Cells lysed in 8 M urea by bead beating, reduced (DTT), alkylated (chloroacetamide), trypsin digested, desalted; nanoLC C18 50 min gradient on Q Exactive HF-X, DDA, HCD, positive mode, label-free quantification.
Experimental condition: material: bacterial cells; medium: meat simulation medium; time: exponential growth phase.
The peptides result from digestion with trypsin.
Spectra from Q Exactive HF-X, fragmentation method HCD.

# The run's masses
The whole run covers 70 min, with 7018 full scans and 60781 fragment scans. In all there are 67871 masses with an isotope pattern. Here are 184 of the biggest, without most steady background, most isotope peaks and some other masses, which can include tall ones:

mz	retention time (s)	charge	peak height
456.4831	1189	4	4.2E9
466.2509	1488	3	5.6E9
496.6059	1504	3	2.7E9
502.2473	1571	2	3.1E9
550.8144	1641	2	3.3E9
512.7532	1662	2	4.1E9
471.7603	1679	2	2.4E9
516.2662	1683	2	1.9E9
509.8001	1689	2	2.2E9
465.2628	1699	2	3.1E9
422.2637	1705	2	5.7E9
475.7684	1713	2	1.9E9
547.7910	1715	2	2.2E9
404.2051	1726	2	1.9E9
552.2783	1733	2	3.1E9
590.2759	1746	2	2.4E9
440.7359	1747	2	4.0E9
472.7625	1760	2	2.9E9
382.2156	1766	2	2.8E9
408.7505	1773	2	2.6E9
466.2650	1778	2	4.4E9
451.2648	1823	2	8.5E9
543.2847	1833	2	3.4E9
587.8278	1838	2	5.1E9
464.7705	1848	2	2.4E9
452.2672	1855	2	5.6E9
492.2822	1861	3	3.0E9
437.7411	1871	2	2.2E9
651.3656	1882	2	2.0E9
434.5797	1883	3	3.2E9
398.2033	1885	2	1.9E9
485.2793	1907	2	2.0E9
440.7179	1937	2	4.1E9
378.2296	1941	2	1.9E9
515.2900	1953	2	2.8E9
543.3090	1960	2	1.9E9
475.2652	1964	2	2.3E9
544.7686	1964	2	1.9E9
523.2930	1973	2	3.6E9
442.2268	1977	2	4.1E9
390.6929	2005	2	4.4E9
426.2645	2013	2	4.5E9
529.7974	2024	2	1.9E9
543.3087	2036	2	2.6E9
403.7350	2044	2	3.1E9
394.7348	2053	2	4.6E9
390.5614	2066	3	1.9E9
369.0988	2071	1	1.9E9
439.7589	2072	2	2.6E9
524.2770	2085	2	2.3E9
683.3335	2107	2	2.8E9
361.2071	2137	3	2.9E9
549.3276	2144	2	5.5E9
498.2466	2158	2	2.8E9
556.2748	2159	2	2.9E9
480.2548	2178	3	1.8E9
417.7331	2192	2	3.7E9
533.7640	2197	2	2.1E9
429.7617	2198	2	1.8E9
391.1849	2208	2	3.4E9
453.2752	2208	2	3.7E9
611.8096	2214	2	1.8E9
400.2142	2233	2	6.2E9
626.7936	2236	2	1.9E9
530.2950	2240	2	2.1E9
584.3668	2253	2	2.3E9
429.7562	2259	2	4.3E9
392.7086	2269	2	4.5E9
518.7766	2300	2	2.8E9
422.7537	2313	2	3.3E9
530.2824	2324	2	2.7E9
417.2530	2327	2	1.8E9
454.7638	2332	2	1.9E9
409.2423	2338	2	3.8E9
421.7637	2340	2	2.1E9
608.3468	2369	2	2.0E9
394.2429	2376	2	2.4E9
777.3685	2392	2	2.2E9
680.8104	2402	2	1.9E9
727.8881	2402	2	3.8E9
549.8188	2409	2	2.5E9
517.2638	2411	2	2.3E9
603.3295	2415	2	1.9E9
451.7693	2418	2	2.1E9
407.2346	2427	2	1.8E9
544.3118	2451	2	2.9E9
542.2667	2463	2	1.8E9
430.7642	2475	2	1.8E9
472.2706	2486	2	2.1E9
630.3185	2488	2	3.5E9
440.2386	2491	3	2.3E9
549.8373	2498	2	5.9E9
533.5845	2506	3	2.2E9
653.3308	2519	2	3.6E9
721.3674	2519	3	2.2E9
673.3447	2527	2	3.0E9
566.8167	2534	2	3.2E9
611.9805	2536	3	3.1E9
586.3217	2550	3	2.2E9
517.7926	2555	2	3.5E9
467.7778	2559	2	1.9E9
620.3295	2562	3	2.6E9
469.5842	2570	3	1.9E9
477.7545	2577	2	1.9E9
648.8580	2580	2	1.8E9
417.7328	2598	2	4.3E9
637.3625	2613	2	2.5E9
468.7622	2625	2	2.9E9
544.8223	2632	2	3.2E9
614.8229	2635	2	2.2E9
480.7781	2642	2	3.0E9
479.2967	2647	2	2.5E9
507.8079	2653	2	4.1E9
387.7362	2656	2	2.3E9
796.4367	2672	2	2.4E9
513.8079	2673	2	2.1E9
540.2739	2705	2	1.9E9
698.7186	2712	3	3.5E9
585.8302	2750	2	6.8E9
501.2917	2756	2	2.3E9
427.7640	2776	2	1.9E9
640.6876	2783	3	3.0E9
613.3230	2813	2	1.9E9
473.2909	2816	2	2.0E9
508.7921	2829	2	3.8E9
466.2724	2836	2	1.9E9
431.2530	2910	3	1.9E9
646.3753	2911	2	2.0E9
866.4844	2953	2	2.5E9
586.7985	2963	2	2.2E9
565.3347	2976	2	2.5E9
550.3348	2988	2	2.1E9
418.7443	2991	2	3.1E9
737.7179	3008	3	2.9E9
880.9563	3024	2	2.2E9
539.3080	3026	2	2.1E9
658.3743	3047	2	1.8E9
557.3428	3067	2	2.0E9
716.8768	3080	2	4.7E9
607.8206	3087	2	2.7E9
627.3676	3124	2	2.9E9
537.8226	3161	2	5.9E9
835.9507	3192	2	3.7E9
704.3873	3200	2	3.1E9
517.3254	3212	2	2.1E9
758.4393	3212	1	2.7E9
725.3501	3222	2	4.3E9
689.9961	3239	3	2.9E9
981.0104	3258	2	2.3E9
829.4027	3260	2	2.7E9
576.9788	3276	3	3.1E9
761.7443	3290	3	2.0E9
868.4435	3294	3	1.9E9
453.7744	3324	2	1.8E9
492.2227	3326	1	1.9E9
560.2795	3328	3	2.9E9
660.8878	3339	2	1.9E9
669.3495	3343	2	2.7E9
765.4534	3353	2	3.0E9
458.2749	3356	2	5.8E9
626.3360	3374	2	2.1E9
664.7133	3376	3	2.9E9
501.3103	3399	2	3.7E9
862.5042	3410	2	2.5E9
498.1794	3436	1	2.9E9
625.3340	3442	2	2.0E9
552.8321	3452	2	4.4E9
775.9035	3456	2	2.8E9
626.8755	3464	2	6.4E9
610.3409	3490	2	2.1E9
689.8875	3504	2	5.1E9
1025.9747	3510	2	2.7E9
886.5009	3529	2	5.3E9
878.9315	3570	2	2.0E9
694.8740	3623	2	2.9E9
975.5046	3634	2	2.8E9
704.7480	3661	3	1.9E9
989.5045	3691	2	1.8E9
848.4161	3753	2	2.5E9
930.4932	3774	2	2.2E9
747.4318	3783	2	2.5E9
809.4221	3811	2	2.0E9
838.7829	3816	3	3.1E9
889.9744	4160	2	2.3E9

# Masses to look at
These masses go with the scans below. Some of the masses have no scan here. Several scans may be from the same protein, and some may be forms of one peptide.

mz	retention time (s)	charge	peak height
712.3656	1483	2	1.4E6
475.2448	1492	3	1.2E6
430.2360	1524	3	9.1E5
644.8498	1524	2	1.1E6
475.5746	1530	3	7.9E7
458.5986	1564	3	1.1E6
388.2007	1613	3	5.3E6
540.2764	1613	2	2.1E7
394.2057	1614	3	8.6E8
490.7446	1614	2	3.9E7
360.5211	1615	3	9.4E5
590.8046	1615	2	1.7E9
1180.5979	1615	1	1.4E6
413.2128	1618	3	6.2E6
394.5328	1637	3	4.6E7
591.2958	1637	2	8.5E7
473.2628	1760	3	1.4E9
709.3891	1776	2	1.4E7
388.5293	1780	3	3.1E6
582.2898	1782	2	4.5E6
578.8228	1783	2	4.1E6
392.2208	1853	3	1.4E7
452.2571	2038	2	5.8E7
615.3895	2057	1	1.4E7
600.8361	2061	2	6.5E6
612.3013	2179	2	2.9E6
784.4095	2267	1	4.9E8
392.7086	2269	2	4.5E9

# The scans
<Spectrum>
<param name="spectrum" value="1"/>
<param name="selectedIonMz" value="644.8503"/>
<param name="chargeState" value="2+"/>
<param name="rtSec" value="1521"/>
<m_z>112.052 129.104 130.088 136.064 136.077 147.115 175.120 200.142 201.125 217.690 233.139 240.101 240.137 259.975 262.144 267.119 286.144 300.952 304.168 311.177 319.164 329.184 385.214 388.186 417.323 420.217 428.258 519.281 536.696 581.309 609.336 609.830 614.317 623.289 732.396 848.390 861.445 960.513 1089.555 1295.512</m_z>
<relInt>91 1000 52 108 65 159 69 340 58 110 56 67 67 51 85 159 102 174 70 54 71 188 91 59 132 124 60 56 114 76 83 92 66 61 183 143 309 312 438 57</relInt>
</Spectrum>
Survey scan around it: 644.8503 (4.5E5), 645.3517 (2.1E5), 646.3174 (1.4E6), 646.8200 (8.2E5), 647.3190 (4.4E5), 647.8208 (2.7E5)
Suggested sequence: AKEVEGK(+27.99)VTGDK
Assignment confidence: strong
Other contenders: none
Source protein: CsbD family protein (KII88_07710, A0AB35G0F8)
Explained peaks: 129.104 (y1-H2O), 130.088 (y1-NH3), 147.115 (y1), 200.142 (b2), 201.125 (internal VT), 262.144 (y2), 286.144 (internal VEG), 311.177 (b3-H2O), 319.164 (y3), 329.184 (b3), 420.217 (y4), 428.258 (b4), 519.281 (y5), 609.336 (y11 2+), 614.317 (b6), 732.396 (y7), 861.445 (y8), 960.513 (y9), 1089.555 (y10)

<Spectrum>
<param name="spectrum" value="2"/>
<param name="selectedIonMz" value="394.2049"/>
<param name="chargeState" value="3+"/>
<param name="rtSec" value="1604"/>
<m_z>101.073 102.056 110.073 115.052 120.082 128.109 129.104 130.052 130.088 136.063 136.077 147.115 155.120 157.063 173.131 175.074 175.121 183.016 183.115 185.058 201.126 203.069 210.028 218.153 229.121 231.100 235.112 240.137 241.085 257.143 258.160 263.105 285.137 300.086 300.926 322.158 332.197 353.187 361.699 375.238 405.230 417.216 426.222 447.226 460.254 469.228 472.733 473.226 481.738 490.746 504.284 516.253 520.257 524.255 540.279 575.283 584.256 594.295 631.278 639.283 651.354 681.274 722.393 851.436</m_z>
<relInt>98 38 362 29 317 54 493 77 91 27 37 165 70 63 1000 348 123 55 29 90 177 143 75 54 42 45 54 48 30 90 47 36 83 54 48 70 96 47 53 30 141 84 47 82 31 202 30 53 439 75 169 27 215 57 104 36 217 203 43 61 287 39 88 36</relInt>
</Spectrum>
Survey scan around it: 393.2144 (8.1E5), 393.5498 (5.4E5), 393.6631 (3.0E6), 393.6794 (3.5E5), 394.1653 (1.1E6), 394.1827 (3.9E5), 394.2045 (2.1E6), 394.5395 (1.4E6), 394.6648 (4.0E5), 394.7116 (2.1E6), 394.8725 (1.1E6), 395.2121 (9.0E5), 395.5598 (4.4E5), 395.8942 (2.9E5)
Suggested sequence: TVEEKFDNAK
Assignment confidence: very strong
Other contenders: none
Source protein: CsbD family protein (KII88_07710, A0AB35G0F8)
Explained peaks: 102.056 (Imm-E), 120.082 (Imm-F), 129.104 (y1-H2O), 130.088 (y1-NH3), 147.115 (y1), 173.131 (a2), 183.115 (b2-H2O), 201.126 (b2), 218.153 (y2), 229.121 (internal VE), 235.112 (internal FD-CO), 263.105 (internal FD), 332.197 (y3), 353.187 (y6-NH3 2+), 361.699 (y6 2+), 417.216 (y7-H2O 2+), 426.222 (y7 2+), 447.226 (y4), 473.226 (b8-H2O 2+), 481.738 (y8-H2O 2+), 490.746 (y8 2+), 540.279 (y9 2+), 594.295 (y5), 722.393 (y6), 851.436 (y7)

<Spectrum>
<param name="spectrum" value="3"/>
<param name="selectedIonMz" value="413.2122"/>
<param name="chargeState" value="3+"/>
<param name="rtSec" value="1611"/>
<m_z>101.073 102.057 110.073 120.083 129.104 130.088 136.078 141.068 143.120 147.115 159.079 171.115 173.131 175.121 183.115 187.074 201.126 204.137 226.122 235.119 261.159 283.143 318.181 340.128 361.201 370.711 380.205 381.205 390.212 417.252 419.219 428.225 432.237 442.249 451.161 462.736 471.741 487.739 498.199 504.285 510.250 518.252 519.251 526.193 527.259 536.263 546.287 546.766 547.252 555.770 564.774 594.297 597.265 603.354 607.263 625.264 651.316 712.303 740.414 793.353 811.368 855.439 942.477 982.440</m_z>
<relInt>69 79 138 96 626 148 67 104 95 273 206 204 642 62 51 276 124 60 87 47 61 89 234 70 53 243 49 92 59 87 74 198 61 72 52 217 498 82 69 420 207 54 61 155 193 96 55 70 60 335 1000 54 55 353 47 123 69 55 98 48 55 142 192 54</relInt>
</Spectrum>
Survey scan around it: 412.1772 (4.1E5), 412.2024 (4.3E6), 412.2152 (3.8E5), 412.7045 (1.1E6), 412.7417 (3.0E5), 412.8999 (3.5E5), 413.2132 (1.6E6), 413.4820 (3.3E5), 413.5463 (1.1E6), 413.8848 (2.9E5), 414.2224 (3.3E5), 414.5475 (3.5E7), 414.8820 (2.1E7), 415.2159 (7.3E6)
Suggested sequence: TVEEK(+57.02)FDNAK
Assignment confidence: very weak
Other contenders: TVEEKFD(+57.02)NAK (very weak)
Source protein: CsbD family protein (KII88_07710, A0AB35G0F8), if the peptide is right
Explained peaks (best match): 102.057 (Imm-E), 120.083 (Imm-F), 129.104 (y1-H2O), 130.088 (y1-NH3), 147.115 (y1), 173.131 (a2), 183.115 (b2-H2O), 201.126 (b2), 381.205 (y6-H2O 2+), 390.212 (y6 2+), 510.250 (y8-H2O 2+), 519.251 (y8 2+), 594.297 (y5)

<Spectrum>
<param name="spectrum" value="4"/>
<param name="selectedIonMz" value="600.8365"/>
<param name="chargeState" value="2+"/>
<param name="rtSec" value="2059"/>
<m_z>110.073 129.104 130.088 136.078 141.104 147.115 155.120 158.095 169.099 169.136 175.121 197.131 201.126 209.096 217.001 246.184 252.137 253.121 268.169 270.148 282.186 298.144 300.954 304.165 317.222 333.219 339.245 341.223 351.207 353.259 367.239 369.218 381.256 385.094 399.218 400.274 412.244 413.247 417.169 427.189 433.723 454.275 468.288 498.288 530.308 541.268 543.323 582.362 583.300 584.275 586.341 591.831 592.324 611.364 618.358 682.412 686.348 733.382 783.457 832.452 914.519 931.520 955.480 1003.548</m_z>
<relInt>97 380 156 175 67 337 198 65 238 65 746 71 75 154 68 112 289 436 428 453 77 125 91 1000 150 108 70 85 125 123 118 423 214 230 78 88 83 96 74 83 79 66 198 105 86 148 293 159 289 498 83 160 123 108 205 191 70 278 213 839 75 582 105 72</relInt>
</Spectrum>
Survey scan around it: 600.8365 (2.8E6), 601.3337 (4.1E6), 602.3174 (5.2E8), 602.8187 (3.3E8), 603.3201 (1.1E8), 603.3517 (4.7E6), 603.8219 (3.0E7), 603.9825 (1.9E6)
Suggested sequence: (+26.02)-DKVVDATEAVK
Assignment confidence: strong
Other contenders: none
Source protein: CsbD family protein (KII88_07710, A0AB35G0F8)
Explained peaks: 129.104 (y1-H2O), 130.088 (y1-NH3), 147.115 (y1), 246.184 (y2), 252.137 (b2-H2O), 253.121 (b2-NH3), 270.148 (b2), 317.222 (y3), 341.223 (a3), 351.207 (b3-H2O), 369.218 (b3), 417.169 (internal DATE), 433.723 (b8-H2O 2+), 468.288 (b4), 530.308 (y10 2+), 591.831 (p-H2O 2+), 592.324 (p-NH3 2+), 618.358 (y6), 733.382 (y7), 832.452 (y8), 931.520 (y9), 955.480 (b9)

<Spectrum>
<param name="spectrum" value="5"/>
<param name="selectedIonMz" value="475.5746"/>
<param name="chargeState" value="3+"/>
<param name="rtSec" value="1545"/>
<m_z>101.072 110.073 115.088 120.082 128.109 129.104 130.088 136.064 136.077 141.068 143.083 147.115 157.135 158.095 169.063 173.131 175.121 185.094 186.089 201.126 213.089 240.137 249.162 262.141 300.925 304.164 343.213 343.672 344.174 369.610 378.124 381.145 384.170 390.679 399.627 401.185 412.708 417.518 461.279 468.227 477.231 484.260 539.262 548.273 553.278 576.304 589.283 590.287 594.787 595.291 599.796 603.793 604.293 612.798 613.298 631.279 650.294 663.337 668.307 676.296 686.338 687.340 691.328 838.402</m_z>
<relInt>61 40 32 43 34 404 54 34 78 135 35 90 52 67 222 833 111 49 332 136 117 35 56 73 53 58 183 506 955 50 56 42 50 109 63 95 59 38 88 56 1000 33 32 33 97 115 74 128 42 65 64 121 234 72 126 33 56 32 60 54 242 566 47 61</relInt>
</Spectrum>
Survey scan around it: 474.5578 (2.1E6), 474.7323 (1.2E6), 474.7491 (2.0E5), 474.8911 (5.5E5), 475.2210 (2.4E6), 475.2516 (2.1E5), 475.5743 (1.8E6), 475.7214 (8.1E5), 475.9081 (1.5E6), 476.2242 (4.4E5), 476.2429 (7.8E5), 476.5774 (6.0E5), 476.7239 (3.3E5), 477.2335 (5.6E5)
Relative to scan 2, the neutral mass is about 244.11 Da heavier. The peaks in common include that scan's b2 and y1. Shifted by that mass, divided by the ion's charge: that scan's y3 to 576.304 (y5 here), y4 to 691.328 (y6 here), y5 to 838.402 (y7 here), y7 2+ to 548.273 (y9 2+ here), y8 2+ to 612.798 (y10 2+ here).
Suggested sequence: TVEEKFDN(+0.98)AKDK
Assignment confidence: strong
Other contenders: none
Source protein: CsbD family protein (KII88_07710, A0AB35G0F8)
Explained peaks: 120.082 (Imm-F), 129.104 (y1-H2O), 130.088 (y1-NH3), 147.115 (y1), 173.131 (a2), 201.126 (b2), 262.141 (y2), 461.279 (y4), 539.262 (y9-H2O 2+), 548.273 (y9 2+), 576.304 (y5), 603.793 (y10-H2O 2+), 604.293 (y10-NH3 2+), 612.798 (y10 2+), 631.279 (b11-NH3 2+), 691.328 (y6), 838.402 (y7)

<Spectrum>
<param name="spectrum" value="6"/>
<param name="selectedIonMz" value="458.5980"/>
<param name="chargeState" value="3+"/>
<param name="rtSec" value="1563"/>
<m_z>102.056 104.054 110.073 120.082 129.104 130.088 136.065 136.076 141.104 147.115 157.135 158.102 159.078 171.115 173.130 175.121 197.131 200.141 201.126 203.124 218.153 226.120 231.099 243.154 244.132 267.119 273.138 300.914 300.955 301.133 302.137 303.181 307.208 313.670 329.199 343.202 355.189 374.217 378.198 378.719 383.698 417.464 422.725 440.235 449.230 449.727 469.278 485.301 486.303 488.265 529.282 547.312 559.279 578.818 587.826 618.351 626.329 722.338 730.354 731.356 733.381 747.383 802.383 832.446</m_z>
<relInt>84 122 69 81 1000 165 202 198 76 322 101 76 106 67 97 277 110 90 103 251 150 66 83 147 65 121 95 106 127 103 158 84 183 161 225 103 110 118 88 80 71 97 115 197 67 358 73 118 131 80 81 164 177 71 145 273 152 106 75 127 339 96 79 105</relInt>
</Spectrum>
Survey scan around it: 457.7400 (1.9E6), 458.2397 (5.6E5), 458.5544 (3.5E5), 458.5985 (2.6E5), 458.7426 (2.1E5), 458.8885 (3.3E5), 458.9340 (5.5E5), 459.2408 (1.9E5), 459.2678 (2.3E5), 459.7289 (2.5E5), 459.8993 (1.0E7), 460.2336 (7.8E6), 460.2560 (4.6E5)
Relative to scan 4, this peptide measures about 173.11 Da heavier. Shared peaks include that scan's y1, y6, y7 and y8.
Suggested sequence: AKDKVVDATEAVK
Assignment confidence: strong
Other contenders: none
Source protein: CsbD family protein (KII88_07710, A0AB35G0F8)
Explained peaks: 102.056 (Imm-E), 129.104 (y1-H2O), 130.088 (y1-NH3), 147.115 (y1), 200.141 (b2), 378.719 (b7 2+), 529.282 (b10 2+), 547.312 (y5), 578.818 (y11-H2O 2+), 587.826 (y11 2+), 618.351 (y6), 733.381 (y7), 832.446 (y8)

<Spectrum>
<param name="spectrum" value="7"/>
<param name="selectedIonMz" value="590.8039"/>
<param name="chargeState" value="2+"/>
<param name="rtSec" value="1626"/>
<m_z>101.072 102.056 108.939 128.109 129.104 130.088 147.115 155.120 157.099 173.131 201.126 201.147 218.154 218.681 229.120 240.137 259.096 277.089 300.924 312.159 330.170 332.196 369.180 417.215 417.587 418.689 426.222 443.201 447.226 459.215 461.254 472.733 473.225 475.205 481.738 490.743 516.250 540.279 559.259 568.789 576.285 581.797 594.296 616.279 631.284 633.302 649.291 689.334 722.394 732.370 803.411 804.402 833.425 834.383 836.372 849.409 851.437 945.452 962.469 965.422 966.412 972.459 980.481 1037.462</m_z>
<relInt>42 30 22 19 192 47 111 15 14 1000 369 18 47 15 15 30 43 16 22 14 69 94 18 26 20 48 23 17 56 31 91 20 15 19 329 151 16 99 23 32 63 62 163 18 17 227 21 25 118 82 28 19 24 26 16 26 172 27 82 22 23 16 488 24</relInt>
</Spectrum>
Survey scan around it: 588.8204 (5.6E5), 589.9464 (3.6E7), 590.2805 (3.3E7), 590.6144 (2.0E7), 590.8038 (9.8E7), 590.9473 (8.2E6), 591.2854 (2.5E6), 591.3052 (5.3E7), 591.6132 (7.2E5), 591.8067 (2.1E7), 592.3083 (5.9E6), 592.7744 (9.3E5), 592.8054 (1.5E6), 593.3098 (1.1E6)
Same neutral mass as scan 2, at another charge and at about the same time. The peaks in common include scan 2's y3, y4, y5, y6, y7, y7 2+, y8 2+ and y9 2+.
Suggested sequence: TVEEKFDNAK
Assignment confidence: very strong
Other contenders: none
Source protein: CsbD family protein (KII88_07710, A0AB35G0F8)
Explained peaks: 102.056 (Imm-E), 129.104 (y1-H2O), 130.088 (y1-NH3), 147.115 (y1), 173.131 (a2), 201.126 (b2), 218.154 (y2), 229.120 (internal VE), 259.096 (internal EE), 312.159 (b3-H2O), 330.170 (b3), 332.196 (y3), 417.215 (y7-H2O 2+), 426.222 (y7 2+), 447.226 (y4), 459.215 (b4), 473.225 (b8-H2O 2+), 481.738 (y8-H2O 2+), 490.743 (y8 2+), 540.279 (y9 2+), 576.285 (y5-H2O), 581.797 (p-H2O 2+), 594.296 (y5), 722.394 (y6), 833.425 (y7-H2O), 849.409 (b7), 851.437 (y7), 945.452 (b8-H2O), 962.469 (y8-H2O), 980.481 (y8)

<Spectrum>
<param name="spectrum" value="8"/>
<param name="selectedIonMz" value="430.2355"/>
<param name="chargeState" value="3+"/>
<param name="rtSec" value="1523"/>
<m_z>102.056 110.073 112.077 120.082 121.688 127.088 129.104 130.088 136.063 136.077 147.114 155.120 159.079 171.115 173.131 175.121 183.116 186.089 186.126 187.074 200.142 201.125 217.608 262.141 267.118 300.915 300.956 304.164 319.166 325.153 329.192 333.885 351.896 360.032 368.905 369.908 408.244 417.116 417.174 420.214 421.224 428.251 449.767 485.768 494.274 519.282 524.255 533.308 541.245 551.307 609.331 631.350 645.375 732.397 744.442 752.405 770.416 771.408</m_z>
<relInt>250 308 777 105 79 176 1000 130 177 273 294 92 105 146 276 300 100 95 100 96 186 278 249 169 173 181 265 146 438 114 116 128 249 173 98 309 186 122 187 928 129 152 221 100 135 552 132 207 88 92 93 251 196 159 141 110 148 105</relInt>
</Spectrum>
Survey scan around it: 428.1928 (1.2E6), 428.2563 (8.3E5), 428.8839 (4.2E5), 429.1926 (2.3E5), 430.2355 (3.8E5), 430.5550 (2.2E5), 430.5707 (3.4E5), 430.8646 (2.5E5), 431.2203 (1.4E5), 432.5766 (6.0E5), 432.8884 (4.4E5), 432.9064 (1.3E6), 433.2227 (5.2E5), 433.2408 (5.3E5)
Same neutral mass as scan 1, in a different charge state and at about the same time. Shared peaks include that scan's b4, y1, y2, y3, y4, y5, y7 and y11 2+.
Suggested sequence: AKEVEGK(+27.99)VTGDK
Assignment confidence: strong
Other contenders: none
Source protein: CsbD family protein (KII88_07710, A0AB35G0F8)
Explained peaks: 102.056 (Imm-E), 129.104 (y1-H2O), 130.088 (y1-NH3), 147.114 (y1), 183.116 (b2-NH3), 200.142 (b2), 262.141 (y2), 319.166 (y3), 420.214 (y4), 428.251 (b4), 485.768 (b9 2+), 519.282 (y5), 609.331 (y11 2+), 732.397 (y7), 752.405 (b7-H2O), 770.416 (b7)

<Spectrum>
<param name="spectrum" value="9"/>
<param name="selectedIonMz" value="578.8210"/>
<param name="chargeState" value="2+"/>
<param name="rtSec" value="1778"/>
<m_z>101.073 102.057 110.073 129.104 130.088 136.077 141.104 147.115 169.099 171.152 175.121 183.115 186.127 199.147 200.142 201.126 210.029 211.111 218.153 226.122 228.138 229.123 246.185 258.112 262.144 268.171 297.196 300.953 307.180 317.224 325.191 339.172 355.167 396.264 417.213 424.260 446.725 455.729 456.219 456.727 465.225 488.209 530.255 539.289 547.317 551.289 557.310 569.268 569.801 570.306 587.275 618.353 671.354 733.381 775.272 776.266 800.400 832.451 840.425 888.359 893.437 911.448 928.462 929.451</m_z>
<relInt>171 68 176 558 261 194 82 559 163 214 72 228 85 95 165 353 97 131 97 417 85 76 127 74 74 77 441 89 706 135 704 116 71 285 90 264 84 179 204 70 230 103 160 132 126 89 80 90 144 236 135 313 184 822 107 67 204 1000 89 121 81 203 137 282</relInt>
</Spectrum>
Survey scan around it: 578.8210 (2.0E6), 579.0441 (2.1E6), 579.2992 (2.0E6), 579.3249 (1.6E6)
Compared with scan 4, the neutral mass is about 44.03 Da lighter. Recurring here: that scan's y1, y2, y3, y6, y7 and y8. Shifted by that mass: that scan's b2 to 226.122, b3 to 325.191, b4 to 424.260.
Suggested sequence: D(-18.01)KVVDATEAVK
Assignment confidence: strong
Other contenders: none
Source protein: CsbD family protein (KII88_07710, A0AB35G0F8)
Explained peaks: 102.057 (Imm-E), 129.104 (y1-H2O), 130.088 (y1-NH3), 147.115 (y1), 171.152 (internal VV-CO), 199.147 (internal VV), 226.122 (b2), 246.185 (y2), 297.196 (a3), 307.180 (b3-H2O), 317.224 (y3), 325.191 (b3), 396.264 (a4), 424.260 (b4), 539.289 (b5), 547.317 (y5), 570.306 (p-NH3 2+), 618.353 (y6), 733.381 (y7), 832.451 (y8), 840.425 (b8)

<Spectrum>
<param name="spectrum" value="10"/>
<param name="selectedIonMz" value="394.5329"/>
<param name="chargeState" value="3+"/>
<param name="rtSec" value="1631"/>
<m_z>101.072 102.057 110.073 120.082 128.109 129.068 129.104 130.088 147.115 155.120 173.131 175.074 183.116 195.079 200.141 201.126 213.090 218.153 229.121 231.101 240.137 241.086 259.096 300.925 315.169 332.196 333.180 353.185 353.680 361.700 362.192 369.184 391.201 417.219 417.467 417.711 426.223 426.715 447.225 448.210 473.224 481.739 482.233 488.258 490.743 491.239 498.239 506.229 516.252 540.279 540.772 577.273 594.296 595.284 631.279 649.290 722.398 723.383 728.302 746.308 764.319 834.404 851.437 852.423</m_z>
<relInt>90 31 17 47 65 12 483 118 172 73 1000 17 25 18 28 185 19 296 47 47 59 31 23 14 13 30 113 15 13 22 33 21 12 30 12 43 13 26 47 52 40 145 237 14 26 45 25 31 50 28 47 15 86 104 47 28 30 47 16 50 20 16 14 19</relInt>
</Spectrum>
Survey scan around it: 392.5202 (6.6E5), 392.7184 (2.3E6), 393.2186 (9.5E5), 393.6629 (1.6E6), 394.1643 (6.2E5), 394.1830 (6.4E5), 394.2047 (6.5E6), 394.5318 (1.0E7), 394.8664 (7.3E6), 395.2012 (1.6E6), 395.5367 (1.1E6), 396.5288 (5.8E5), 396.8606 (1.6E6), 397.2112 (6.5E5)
Compared with scan 7, this peptide measures about 0.98 Da heavier. Shared peaks include scan 7's b2, y1 and y2. Shifted by that mass: that scan's y3 to 333.180, y4 to 448.210, y5 to 595.284, y6 to 723.383, y7 to 852.423.
Suggested sequence: TVEEKFDN(+0.98)AK
Assignment confidence: very strong
Other contenders: none
Source protein: CsbD family protein (KII88_07710, A0AB35G0F8)
Explained peaks: 102.057 (Imm-E), 120.082 (Imm-F), 129.104 (y1-H2O), 130.088 (y1-NH3), 147.115 (y1), 173.131 (a2), 183.116 (b2-H2O), 200.141 (y2-H2O), 201.126 (b2), 218.153 (y2), 229.121 (internal VE), 231.101 (internal EE-CO), 241.086 (internal EE-H2O), 259.096 (internal EE), 315.169 (y3-H2O), 333.180 (y3), 353.185 (y6-H2O 2+), 353.680 (y6-NH3 2+), 362.192 (y6 2+), 391.201 (internal KFD), 417.711 (y7-H2O 2+), 426.715 (y7 2+), 448.210 (y4), 482.233 (y8-H2O 2+), 491.239 (y8 2+), 506.229 (internal KFDN(+0.98)), 540.772 (y9 2+), 577.273 (y5-H2O), 595.284 (y5), 723.383 (y6), 834.404 (y7-H2O), 852.423 (y7)

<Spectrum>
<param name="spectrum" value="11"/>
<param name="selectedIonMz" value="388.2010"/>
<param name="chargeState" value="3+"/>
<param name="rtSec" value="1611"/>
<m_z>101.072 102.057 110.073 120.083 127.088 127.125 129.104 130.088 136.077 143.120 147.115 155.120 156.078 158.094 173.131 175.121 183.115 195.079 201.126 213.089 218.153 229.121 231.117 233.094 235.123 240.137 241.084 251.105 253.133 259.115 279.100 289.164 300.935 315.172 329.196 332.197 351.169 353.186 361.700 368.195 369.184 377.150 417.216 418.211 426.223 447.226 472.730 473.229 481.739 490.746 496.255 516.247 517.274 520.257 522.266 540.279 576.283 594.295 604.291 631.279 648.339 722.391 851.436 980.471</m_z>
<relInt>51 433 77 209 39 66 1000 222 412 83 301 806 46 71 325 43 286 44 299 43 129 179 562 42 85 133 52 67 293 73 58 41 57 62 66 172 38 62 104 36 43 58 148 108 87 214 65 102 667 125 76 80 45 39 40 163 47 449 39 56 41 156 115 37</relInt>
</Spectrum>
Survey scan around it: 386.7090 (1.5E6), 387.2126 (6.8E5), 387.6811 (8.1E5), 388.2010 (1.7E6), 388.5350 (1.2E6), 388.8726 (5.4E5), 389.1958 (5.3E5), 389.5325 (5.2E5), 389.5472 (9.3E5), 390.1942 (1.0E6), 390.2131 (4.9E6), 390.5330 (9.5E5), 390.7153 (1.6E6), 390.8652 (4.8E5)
Suggested sequence: unknown

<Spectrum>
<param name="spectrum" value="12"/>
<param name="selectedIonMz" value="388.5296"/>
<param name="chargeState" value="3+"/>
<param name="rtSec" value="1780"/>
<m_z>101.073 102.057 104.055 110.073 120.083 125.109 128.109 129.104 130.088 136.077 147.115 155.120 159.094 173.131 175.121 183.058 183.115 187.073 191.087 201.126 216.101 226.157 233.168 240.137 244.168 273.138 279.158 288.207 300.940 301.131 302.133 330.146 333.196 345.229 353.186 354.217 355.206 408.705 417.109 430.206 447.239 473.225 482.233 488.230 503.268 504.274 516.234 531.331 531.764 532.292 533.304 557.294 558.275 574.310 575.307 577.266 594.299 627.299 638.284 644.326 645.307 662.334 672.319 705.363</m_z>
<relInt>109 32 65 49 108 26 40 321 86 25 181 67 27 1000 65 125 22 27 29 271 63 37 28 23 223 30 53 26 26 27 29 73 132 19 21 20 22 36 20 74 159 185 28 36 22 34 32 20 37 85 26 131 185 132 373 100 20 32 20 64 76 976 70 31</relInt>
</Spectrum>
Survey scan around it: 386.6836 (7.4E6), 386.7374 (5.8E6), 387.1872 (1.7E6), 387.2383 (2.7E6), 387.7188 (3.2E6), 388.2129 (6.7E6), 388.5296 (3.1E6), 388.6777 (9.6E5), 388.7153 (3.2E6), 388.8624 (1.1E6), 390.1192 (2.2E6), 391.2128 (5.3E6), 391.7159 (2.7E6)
Compared with scan 2, this peptide measures about 17.03 Da lighter. The peaks in common include scan 2's b2 and y1. Moved by the same mass, divided by the ion's charge: that scan's y5 to 577.266, y6 to 705.363, y6 2+ to 353.186, y8 2+ to 482.233, y9 2+ to 531.764.
Suggested sequence: TVEEKFDN(-17.03)AK
Assignment confidence: moderate
Other contenders: none
Source protein: CsbD family protein (KII88_07710, A0AB35G0F8), if the peptide is right
Explained peaks: 102.057 (Imm-E), 120.083 (Imm-F), 129.104 (y1-H2O), 130.088 (y1-NH3), 147.115 (y1), 173.131 (a2), 183.115 (b2-H2O), 201.126 (b2), 353.186 (y6 2+), 408.705 (y7-H2O 2+), 473.225 (y8-H2O 2+), 482.233 (y8 2+), 531.764 (y9 2+), 577.266 (y5), 705.363 (y6)

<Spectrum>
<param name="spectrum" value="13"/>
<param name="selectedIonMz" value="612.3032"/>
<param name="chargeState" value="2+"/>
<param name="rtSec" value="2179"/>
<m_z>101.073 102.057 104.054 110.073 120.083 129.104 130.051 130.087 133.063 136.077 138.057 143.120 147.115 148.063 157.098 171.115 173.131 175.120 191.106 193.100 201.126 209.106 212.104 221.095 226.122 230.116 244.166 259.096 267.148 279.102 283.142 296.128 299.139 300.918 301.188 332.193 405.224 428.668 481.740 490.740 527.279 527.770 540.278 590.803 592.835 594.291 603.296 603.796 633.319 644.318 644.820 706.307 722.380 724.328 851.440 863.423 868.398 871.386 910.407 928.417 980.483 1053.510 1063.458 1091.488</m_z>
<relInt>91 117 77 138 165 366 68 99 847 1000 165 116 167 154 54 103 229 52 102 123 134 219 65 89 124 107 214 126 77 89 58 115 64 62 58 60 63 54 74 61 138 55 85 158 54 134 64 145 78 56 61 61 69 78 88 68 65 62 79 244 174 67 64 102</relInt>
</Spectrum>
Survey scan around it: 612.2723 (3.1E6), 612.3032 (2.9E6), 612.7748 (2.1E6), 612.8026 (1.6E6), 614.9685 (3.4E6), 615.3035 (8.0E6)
Against scan 7, the neutral mass is about 43.00 Da heavier. The peaks in common include that scan's y1, y3, y5, y6, y7, y8, y8 2+ and y9 2+.
Suggested sequence: (+43.01)-TVEEKFDNAK
Assignment confidence: strong
Other contenders: none
Source protein: CsbD family protein (KII88_07710, A0AB35G0F8)
Explained peaks: 102.057 (Imm-E), 120.083 (Imm-F), 129.104 (y1-H2O), 130.087 (y1-NH3), 147.115 (y1), 201.126 (y2-NH3), 226.122 (b2-H2O), 332.193 (y3), 481.740 (y8-H2O 2+), 490.740 (y8 2+), 540.278 (y9 2+), 594.291 (y5), 603.296 (p-H2O 2+), 603.796 (p-NH3 2+), 722.380 (y6), 851.440 (y7), 980.483 (y8)

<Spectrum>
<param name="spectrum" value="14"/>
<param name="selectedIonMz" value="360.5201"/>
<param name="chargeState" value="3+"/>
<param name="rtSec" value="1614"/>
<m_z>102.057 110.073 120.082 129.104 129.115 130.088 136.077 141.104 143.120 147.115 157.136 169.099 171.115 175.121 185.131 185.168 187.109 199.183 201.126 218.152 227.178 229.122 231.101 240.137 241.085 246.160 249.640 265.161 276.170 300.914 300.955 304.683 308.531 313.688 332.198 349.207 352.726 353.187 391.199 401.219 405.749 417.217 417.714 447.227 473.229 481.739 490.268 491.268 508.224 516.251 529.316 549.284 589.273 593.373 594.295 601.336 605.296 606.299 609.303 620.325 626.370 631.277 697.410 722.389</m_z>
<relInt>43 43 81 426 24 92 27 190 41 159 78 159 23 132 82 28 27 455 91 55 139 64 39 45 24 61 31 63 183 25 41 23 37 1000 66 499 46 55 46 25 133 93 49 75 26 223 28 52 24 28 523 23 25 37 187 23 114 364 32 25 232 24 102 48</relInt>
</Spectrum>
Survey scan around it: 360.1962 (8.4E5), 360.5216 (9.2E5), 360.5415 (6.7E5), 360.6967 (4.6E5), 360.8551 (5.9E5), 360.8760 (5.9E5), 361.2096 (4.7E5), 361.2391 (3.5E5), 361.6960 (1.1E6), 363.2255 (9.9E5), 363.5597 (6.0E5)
Against scan 2, the neutral mass is about 101.05 Da lighter. The two peak together, so the shorter may have broken off the longer in the ion source. Recurring here: that scan's y1, y2, y3, y4, y5 and y6.
Suggested sequence: VEEKFDNAK
Assignment confidence: very strong
Other contenders: none
Source protein: CsbD family protein (KII88_07710, A0AB35G0F8)
Explained peaks: 102.057 (Imm-E), 120.082 (Imm-F), 129.104 (y1-H2O), 130.088 (y1-NH3), 147.115 (y1), 201.126 (a2), 218.152 (y2), 229.122 (b2), 332.198 (y3), 353.187 (y6-NH3 2+), 417.217 (y7-H2O 2+), 417.714 (y7-NH3 2+), 447.227 (y4), 481.739 (y8-H2O 2+), 594.295 (y5), 722.389 (y6)

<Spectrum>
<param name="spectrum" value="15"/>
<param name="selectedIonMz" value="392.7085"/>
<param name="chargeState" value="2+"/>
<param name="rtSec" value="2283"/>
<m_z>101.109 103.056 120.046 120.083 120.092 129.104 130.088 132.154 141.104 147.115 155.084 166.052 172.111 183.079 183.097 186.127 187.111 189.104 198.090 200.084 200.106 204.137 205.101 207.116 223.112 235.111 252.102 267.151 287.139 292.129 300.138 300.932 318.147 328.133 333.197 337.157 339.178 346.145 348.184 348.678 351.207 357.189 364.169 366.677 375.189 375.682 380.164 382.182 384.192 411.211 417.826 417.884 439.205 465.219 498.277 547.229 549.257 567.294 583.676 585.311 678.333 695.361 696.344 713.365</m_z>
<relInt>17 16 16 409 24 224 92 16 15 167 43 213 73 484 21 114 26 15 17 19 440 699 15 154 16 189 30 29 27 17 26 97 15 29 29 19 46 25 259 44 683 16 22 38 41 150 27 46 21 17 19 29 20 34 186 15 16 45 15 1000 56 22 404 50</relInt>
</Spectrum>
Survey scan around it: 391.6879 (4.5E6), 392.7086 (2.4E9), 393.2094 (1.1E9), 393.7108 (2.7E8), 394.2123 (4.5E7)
Suggested sequence: AQSFFGK
Assignment confidence: very strong
Other contenders: none
Source protein: CsbD family protein (KII88_07710, A0AB35G0F8)
Explained peaks: 101.109 (Imm-K), 120.083 (Imm-F), 129.104 (y1-H2O), 130.088 (y1-NH3), 147.115 (y1), 172.111 (a2), 183.079 (b2-NH3), 186.127 (y2-H2O), 187.111 (y2-NH3), 200.106 (b2), 204.137 (y2), 205.101 (internal FG), 207.116 (internal SF-CO), 235.111 (internal SF), 287.139 (b3), 333.197 (y3-H2O), 348.184 (y6-H2O 2+), 348.678 (y6-NH3 2+), 351.207 (y3), 357.189 (y6 2+), 364.169 (internal SFF-H2O), 382.182 (internal SFF), 384.192 (p-NH3 2+), 439.205 (internal SFFG), 498.277 (y4), 567.294 (y5-H2O), 585.311 (y5), 695.361 (y6-H2O), 696.344 (y6-NH3), 713.365 (y6)

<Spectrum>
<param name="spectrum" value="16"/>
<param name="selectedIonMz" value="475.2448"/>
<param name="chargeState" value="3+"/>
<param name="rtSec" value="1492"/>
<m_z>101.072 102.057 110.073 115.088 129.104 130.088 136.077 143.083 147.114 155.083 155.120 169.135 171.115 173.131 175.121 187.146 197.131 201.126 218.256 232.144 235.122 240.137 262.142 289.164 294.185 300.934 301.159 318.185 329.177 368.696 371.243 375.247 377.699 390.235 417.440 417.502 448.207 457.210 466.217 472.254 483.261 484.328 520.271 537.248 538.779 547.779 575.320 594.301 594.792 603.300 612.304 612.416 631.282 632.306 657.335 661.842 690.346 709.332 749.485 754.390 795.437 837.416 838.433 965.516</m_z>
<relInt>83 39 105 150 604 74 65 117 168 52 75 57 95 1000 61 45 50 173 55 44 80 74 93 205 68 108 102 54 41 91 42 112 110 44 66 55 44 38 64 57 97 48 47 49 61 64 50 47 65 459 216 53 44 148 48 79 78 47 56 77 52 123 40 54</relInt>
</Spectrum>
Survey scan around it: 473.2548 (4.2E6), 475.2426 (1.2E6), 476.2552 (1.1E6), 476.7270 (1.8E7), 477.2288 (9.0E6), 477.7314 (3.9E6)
Compared with scan 5, this peptide measures about 0.99 Da lighter. Recurring here: scan 5's b2, y1 and y2. Moved by the same mass, divided by the ion's charge: scan 5's y5 to 575.320, y6 to 690.346, y7 to 837.416, y9 2+ to 547.779, y10 2+ to 612.304.
Suggested sequence: TVEEKFDNAKDK
Assignment confidence: very strong
Other contenders: none
Source protein: CsbD family protein (KII88_07710, A0AB35G0F8)
Explained peaks: 102.057 (Imm-E), 129.104 (y1-H2O), 130.088 (y1-NH3), 147.114 (y1), 173.131 (a2), 201.126 (b2), 262.142 (y2), 390.235 (y3), 483.261 (y8 2+), 538.779 (y9-H2O 2+), 547.779 (y9 2+), 575.320 (y5), 603.300 (y10-H2O 2+), 612.304 (y10 2+), 661.842 (y11 2+), 690.346 (y6), 837.416 (y7), 965.516 (y8)

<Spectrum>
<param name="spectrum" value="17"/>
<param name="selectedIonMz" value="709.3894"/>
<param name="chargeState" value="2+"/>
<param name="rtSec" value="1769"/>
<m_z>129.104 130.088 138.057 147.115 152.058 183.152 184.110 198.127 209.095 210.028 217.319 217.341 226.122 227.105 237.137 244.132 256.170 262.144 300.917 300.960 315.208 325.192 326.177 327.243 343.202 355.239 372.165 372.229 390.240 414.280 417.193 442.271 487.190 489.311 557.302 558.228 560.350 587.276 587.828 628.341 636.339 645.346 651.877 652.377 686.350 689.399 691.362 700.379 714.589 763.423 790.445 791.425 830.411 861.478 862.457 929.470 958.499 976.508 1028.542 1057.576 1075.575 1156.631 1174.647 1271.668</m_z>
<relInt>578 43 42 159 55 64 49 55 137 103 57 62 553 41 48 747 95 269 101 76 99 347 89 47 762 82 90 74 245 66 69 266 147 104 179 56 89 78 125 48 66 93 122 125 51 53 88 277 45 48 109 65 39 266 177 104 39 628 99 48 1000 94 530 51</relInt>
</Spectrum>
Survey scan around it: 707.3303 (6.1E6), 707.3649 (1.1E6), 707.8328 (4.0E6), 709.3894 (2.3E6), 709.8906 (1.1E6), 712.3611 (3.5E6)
Suggested sequence: DKVVDATEAVKDK
Assignment confidence: very strong
Other contenders: none
Source protein: CsbD family protein (KII88_07710, A0AB35G0F8)
Explained peaks: 129.104 (y1-H2O), 130.088 (y1-NH3), 147.115 (y1), 226.122 (b2-H2O), 227.105 (b2-NH3), 244.132 (b2), 262.144 (y2), 315.208 (a3), 325.192 (b3-H2O), 326.177 (b3-NH3), 327.243 (internal KVV), 343.202 (b3), 372.229 (y3-H2O), 390.240 (y3), 442.271 (b4), 489.311 (y4), 557.302 (b5), 560.350 (y5), 587.828 (y11 2+), 628.341 (b6), 636.339 (b12 2+), 651.877 (y12 2+), 652.377 (y12 2+ 13C), 689.399 (y6), 700.379 (p-H2O 2+), 790.445 (y7), 861.478 (y8), 929.470 (b9), 958.499 (y9-H2O), 976.508 (y9), 1028.542 (b10), 1057.576 (y10-H2O), 1075.575 (y10), 1156.631 (b11), 1174.647 (y11), 1271.668 (b12)

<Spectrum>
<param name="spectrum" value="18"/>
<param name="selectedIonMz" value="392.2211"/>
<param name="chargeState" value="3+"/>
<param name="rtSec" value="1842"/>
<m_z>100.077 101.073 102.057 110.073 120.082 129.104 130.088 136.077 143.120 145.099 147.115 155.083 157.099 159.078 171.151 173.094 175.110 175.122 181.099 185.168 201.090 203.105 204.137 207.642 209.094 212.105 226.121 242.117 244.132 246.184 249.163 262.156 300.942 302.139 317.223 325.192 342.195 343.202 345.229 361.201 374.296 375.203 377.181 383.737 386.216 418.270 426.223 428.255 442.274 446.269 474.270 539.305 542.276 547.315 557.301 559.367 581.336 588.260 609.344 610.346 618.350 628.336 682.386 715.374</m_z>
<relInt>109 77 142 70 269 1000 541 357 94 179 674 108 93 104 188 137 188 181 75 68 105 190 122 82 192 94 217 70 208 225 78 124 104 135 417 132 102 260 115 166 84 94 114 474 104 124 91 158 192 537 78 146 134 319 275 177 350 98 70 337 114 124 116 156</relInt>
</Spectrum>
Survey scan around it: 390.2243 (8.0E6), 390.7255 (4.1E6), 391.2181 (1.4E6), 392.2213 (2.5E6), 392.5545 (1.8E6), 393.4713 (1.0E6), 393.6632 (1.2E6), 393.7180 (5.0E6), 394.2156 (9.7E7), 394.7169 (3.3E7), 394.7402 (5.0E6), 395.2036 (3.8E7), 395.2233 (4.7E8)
Relative to scan 9, the neutral mass is about 18.01 Da heavier. The peaks in common include scan 9's y1, y2, y3, y5 and y6. Shifted by that mass: scan 9's b2 to 244.132, b3 to 343.202, b4 to 442.274, b5 to 557.301.
Suggested sequence: DKVVDATEAVK
Assignment confidence: very strong
Other contenders: none
Source protein: CsbD family protein (KII88_07710, A0AB35G0F8)
Explained peaks: 102.057 (Imm-E), 129.104 (y1-H2O), 130.088 (y1-NH3), 147.115 (y1), 226.121 (b2-H2O), 244.132 (b2), 246.184 (y2), 302.139 (internal ATE), 317.223 (y3), 325.192 (b3-H2O), 343.202 (b3), 386.216 (p-H2O 3+), 428.255 (y4-H2O), 442.274 (b4), 446.269 (y4), 547.315 (y5), 557.301 (b5), 618.350 (y6), 628.336 (b6), 715.374 (y7-H2O)

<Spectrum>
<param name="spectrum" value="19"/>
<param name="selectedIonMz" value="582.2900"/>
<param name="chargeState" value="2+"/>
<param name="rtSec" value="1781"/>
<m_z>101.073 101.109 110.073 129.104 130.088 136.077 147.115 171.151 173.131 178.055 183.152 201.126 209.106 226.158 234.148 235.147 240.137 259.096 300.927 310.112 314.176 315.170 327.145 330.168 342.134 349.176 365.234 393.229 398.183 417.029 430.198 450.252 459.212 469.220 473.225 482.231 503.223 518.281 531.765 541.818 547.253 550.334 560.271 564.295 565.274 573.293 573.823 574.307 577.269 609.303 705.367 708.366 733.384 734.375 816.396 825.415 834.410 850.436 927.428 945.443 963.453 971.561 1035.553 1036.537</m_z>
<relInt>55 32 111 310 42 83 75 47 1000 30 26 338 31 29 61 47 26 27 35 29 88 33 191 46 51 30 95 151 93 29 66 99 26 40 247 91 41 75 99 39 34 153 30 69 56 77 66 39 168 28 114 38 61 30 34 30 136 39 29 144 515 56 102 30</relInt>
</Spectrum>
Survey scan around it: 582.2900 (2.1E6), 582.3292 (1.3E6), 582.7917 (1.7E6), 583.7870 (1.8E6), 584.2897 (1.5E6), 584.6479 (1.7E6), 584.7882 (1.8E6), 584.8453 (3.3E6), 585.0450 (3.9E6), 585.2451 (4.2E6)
Relative to scan 2, the neutral mass is about 17.03 Da lighter. Recurring here: that scan's b2 and y1. Shifted by that mass: that scan's y3 to 315.170, y4 to 430.198, y5 to 577.269, y6 to 705.367, y7 to 834.410.
Suggested sequence: TVEEKFDN(-17.03)AK
Assignment confidence: moderate
Other contenders: none
Source protein: CsbD family protein (KII88_07710, A0AB35G0F8), if the peptide is right
Explained peaks: 101.109 (Imm-K), 129.104 (y1-H2O), 130.088 (y1-NH3), 147.115 (y1), 173.131 (a2), 201.126 (b2), 259.096 (internal EE), 315.170 (y3), 330.168 (b3), 430.198 (y4), 459.212 (b4), 473.225 (y8-H2O 2+), 482.231 (y8 2+), 531.765 (y9 2+), 577.269 (y5), 705.367 (y6), 734.375 (b6), 816.396 (y7-H2O), 834.410 (y7), 945.443 (y8-H2O), 963.453 (y8)

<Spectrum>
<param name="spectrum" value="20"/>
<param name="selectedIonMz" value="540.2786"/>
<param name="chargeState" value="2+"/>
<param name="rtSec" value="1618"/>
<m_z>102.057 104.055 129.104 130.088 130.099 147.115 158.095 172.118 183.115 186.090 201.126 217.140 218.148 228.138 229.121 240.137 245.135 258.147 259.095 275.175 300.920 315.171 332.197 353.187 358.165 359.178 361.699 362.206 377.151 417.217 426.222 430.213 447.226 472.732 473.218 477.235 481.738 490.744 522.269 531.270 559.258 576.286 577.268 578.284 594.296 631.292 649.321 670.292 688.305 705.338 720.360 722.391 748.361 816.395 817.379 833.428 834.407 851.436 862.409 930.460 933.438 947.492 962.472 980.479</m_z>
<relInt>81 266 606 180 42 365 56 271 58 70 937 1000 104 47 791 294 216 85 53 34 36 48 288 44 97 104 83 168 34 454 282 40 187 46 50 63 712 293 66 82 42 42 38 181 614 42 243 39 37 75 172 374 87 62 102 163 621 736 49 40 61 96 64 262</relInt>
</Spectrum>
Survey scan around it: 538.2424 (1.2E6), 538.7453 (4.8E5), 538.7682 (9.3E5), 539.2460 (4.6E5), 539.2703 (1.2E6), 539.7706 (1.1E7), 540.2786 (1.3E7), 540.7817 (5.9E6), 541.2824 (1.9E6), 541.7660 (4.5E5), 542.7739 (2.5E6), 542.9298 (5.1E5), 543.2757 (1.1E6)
The same neutral mass as scan 14, in a different charge state and at about the same time. The peaks in common include scan 14's b2, y1, y3, y4, y5 and y6.
Suggested sequence: VEEKFDNAK
Assignment confidence: very strong
Other contenders: none
Source protein: CsbD family protein (KII88_07710, A0AB35G0F8)
Explained peaks: 102.057 (Imm-E), 129.104 (y1-H2O), 130.088 (y1-NH3), 147.115 (y1), 158.095 (internal NA-CO), 186.090 (internal NA), 201.126 (a2), 229.121 (b2), 240.137 (internal EK-H2O), 258.147 (internal EK), 259.095 (internal EE), 315.171 (y3-NH3), 332.197 (y3), 353.187 (y6-NH3 2+), 358.165 (b3), 361.699 (y6 2+), 377.151 (internal FDN), 417.217 (y7-H2O 2+), 426.222 (y7 2+), 447.226 (y4), 481.738 (y8-H2O 2+), 490.744 (y8 2+), 531.270 (p-H2O 2+), 576.286 (y5-H2O), 577.268 (y5-NH3), 594.296 (y5), 720.360 (a6), 722.391 (y6), 748.361 (b6), 833.428 (y7-H2O), 834.407 (y7-NH3), 851.436 (y7), 862.409 (b7), 933.438 (b8), 962.472 (y8-H2O), 980.479 (y8)

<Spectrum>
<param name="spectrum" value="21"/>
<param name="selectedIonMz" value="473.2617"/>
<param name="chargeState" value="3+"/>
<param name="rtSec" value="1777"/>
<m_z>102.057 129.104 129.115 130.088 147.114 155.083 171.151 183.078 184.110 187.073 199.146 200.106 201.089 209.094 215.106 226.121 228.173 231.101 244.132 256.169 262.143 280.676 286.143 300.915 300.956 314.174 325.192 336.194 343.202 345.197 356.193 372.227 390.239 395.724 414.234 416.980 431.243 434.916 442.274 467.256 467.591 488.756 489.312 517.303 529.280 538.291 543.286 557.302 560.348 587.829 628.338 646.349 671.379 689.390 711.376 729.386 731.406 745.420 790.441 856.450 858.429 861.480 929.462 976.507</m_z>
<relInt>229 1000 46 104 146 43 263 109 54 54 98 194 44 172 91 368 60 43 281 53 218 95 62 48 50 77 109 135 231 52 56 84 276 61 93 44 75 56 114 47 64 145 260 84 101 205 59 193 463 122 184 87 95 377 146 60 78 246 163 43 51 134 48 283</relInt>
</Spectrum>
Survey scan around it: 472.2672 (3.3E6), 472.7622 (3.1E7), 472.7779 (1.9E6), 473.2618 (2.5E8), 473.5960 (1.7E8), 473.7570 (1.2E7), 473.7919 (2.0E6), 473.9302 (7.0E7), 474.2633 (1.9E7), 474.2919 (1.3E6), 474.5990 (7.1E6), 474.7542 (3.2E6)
The same neutral mass as scan 17, in a different charge state and at about the same time. Recurring here: scan 17's y3, y4, y5, y6, y7, y8, y9 and y11 2+.
Suggested sequence: DKVVDATEAVKDK
Assignment confidence: very strong
Other contenders: none
Source protein: CsbD family protein (KII88_07710, A0AB35G0F8)
Explained peaks: 102.057 (Imm-E), 129.104 (y1-H2O), 130.088 (y1-NH3), 147.114 (y1), 171.151 (internal VV-CO), 183.078 (internal EA-H2O), 187.073 (internal DA), 199.146 (internal VV), 201.089 (internal EA), 215.106 (internal VD), 226.121 (b2-H2O), 228.173 (internal KV), 231.101 (internal TE), 244.132 (b2), 262.143 (y2), 280.676 (y5 2+), 286.143 (internal VDA), 314.174 (internal VVD), 325.192 (b3-H2O), 336.194 (y6-H2O 2+), 343.202 (b3), 345.197 (y6 2+), 356.193 (b7-H2O 2+), 372.227 (y3-H2O), 390.239 (y3), 395.724 (y7 2+), 431.243 (y8 2+), 434.916 (y12 3+), 442.274 (b4), 467.256 (p-H2O 3+), 467.591 (p-NH3 3+), 488.756 (y9 2+), 489.312 (y4), 538.291 (y10 2+), 557.302 (b5), 560.348 (y5), 587.829 (y11 2+), 628.338 (b6), 671.379 (y6-H2O), 689.390 (y6), 711.376 (b7-H2O), 729.386 (b7), 790.441 (y7), 858.429 (b8), 861.480 (y8), 929.462 (b9), 976.507 (y9)

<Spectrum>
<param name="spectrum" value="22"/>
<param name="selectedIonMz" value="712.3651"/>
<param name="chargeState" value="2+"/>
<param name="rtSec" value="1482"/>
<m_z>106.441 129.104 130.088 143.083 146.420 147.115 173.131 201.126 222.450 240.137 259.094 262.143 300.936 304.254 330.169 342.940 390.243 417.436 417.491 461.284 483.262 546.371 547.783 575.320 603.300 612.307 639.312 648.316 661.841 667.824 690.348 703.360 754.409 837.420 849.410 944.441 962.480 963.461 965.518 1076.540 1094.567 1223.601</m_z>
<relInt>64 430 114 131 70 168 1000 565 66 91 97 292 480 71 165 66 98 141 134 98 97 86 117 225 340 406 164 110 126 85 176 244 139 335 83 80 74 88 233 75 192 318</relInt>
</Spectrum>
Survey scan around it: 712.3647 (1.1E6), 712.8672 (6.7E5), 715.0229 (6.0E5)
Same neutral mass as scan 16, in a different charge state and at about the same time. Shared peaks include that scan's y5, y6, y7, y8, y8 2+, y9 2+, y10 2+ and y11 2+.
Suggested sequence: TVEEKFDNAKDK
Assignment confidence: very strong
Other contenders: none
Source protein: CsbD family protein (KII88_07710, A0AB35G0F8)
Explained peaks: 129.104 (y1-H2O), 130.088 (y1-NH3), 147.115 (y1), 173.131 (a2), 201.126 (b2), 259.094 (internal EE), 262.143 (y2), 330.169 (b3), 390.243 (y3), 483.262 (y8 2+), 547.783 (y9 2+), 575.320 (y5), 603.300 (y10-H2O 2+), 612.307 (y10 2+), 639.312 (b11 2+), 661.841 (y11 2+), 690.348 (y6), 703.360 (p-H2O 2+), 837.420 (y7), 849.410 (b7), 963.461 (b8), 965.518 (y8), 1094.567 (y9), 1223.601 (y10)

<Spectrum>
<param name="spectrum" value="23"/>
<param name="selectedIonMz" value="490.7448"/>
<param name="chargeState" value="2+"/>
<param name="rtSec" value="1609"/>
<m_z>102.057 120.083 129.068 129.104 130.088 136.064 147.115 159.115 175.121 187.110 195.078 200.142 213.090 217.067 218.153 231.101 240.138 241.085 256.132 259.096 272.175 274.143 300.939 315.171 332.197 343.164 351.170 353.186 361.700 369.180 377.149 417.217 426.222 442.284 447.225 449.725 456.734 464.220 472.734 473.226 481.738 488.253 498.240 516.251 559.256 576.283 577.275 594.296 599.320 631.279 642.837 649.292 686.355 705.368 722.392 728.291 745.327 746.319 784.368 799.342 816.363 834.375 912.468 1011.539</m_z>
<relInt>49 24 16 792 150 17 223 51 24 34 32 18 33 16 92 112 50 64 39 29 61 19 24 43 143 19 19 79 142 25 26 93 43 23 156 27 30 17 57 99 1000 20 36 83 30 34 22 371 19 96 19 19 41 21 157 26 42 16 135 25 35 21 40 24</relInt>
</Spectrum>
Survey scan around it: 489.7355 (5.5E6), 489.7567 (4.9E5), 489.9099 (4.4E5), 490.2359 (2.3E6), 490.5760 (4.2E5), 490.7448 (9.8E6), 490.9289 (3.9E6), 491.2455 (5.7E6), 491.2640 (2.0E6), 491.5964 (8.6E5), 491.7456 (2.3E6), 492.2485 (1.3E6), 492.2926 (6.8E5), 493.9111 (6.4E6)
Compared with scan 14, this peptide measures about 99.06 Da lighter. The two peak together, so the shorter may have broken off the longer in the ion source. Recurring here: that scan's y1, y2, y3, y4, y5 and y6.
Suggested sequence: EEKFDNAK
Assignment confidence: very strong
Other contenders: none
Source protein: CsbD family protein (KII88_07710, A0AB35G0F8)
Explained peaks: 102.057 (a1), 120.083 (Imm-F), 129.104 (y1-H2O), 130.088 (y1-NH3), 147.115 (y1), 200.142 (y2-H2O), 218.153 (y2), 231.101 (a2), 241.085 (b2-H2O), 259.096 (b2), 315.171 (y3-NH3), 332.197 (y3), 353.186 (y6-NH3 2+), 361.700 (y6 2+), 369.180 (b3-H2O), 377.149 (internal FDN), 417.217 (y7-H2O 2+), 426.222 (y7 2+), 447.225 (y4), 481.738 (p-H2O 2+), 516.251 (b4-H2O), 576.283 (y5-H2O), 577.275 (y5-NH3), 594.296 (y5), 631.279 (b5-H2O), 649.292 (b5), 705.368 (y6-NH3), 722.392 (y6), 745.327 (b6-H2O), 816.363 (b7-H2O), 834.375 (b7)

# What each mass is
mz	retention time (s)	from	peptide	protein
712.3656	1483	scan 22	TVEEKFDNAKDK	CsbD family protein (A0AB35G0F8)
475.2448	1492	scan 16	TVEEKFDNAKDK	CsbD family protein (A0AB35G0F8)
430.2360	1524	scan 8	AKEVEGK(+27.99)VTGDK	CsbD family protein (A0AB35G0F8)
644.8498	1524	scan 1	AKEVEGK(+27.99)VTGDK	CsbD family protein (A0AB35G0F8)
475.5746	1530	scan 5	TVEEKFDN(+0.98)AKDK	CsbD family protein (A0AB35G0F8)
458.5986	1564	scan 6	AKDKVVDATEAVK	CsbD family protein (A0AB35G0F8)
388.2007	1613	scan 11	unlabelled	-
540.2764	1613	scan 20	VEEKFDNAK	CsbD family protein (A0AB35G0F8)
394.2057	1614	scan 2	TVEEKFDNAK	CsbD family protein (A0AB35G0F8)
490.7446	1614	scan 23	EEKFDNAK	CsbD family protein (A0AB35G0F8)
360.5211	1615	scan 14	VEEKFDNAK	CsbD family protein (A0AB35G0F8)
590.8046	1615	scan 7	TVEEKFDNAK	CsbD family protein (A0AB35G0F8)
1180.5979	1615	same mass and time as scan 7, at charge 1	TVEEKFDNAK	CsbD family protein (A0AB35G0F8)
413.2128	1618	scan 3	TVEEK(+57.02)FDNAK (only a guess)	CsbD family protein (A0AB35G0F8), if the peptide is right
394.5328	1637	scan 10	TVEEKFDN(+0.98)AK	CsbD family protein (A0AB35G0F8)
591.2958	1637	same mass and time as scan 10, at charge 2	TVEEKFDN(+0.98)AK	CsbD family protein (A0AB35G0F8)
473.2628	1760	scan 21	DKVVDATEAVKDK	CsbD family protein (A0AB35G0F8)
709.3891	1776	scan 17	DKVVDATEAVKDK	CsbD family protein (A0AB35G0F8)
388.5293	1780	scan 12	TVEEKFDN(-17.03)AK (uncertain)	CsbD family protein (A0AB35G0F8), if the peptide is right
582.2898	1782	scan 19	TVEEKFDN(-17.03)AK (uncertain)	CsbD family protein (A0AB35G0F8), if the peptide is right
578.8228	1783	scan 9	D(-18.01)KVVDATEAVK	CsbD family protein (A0AB35G0F8)
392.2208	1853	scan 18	DKVVDATEAVK	CsbD family protein (A0AB35G0F8)
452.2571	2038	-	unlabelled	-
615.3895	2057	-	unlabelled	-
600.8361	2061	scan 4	(+26.02)-DKVVDATEAVK	CsbD family protein (A0AB35G0F8)
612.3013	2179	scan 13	(+43.01)-TVEEKFDNAK	CsbD family protein (A0AB35G0F8)
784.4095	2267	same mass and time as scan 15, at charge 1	AQSFFGK	CsbD family protein (A0AB35G0F8)
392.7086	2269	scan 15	AQSFFGK	CsbD family protein (A0AB35G0F8)

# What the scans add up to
- Scans 1, 2, 4, 5, 6, 7, 8, 9, 10, 13, 14, 15, 16, 17, 18, 20, 21, 22 and 23: 9 peptides of CsbD family protein (KII88_07710, A0AB35G0F8). These scans cover residues 2-13, 18-29 and 37-58 of its 75 residues. Scans 3, 12 and 19 may belong here too.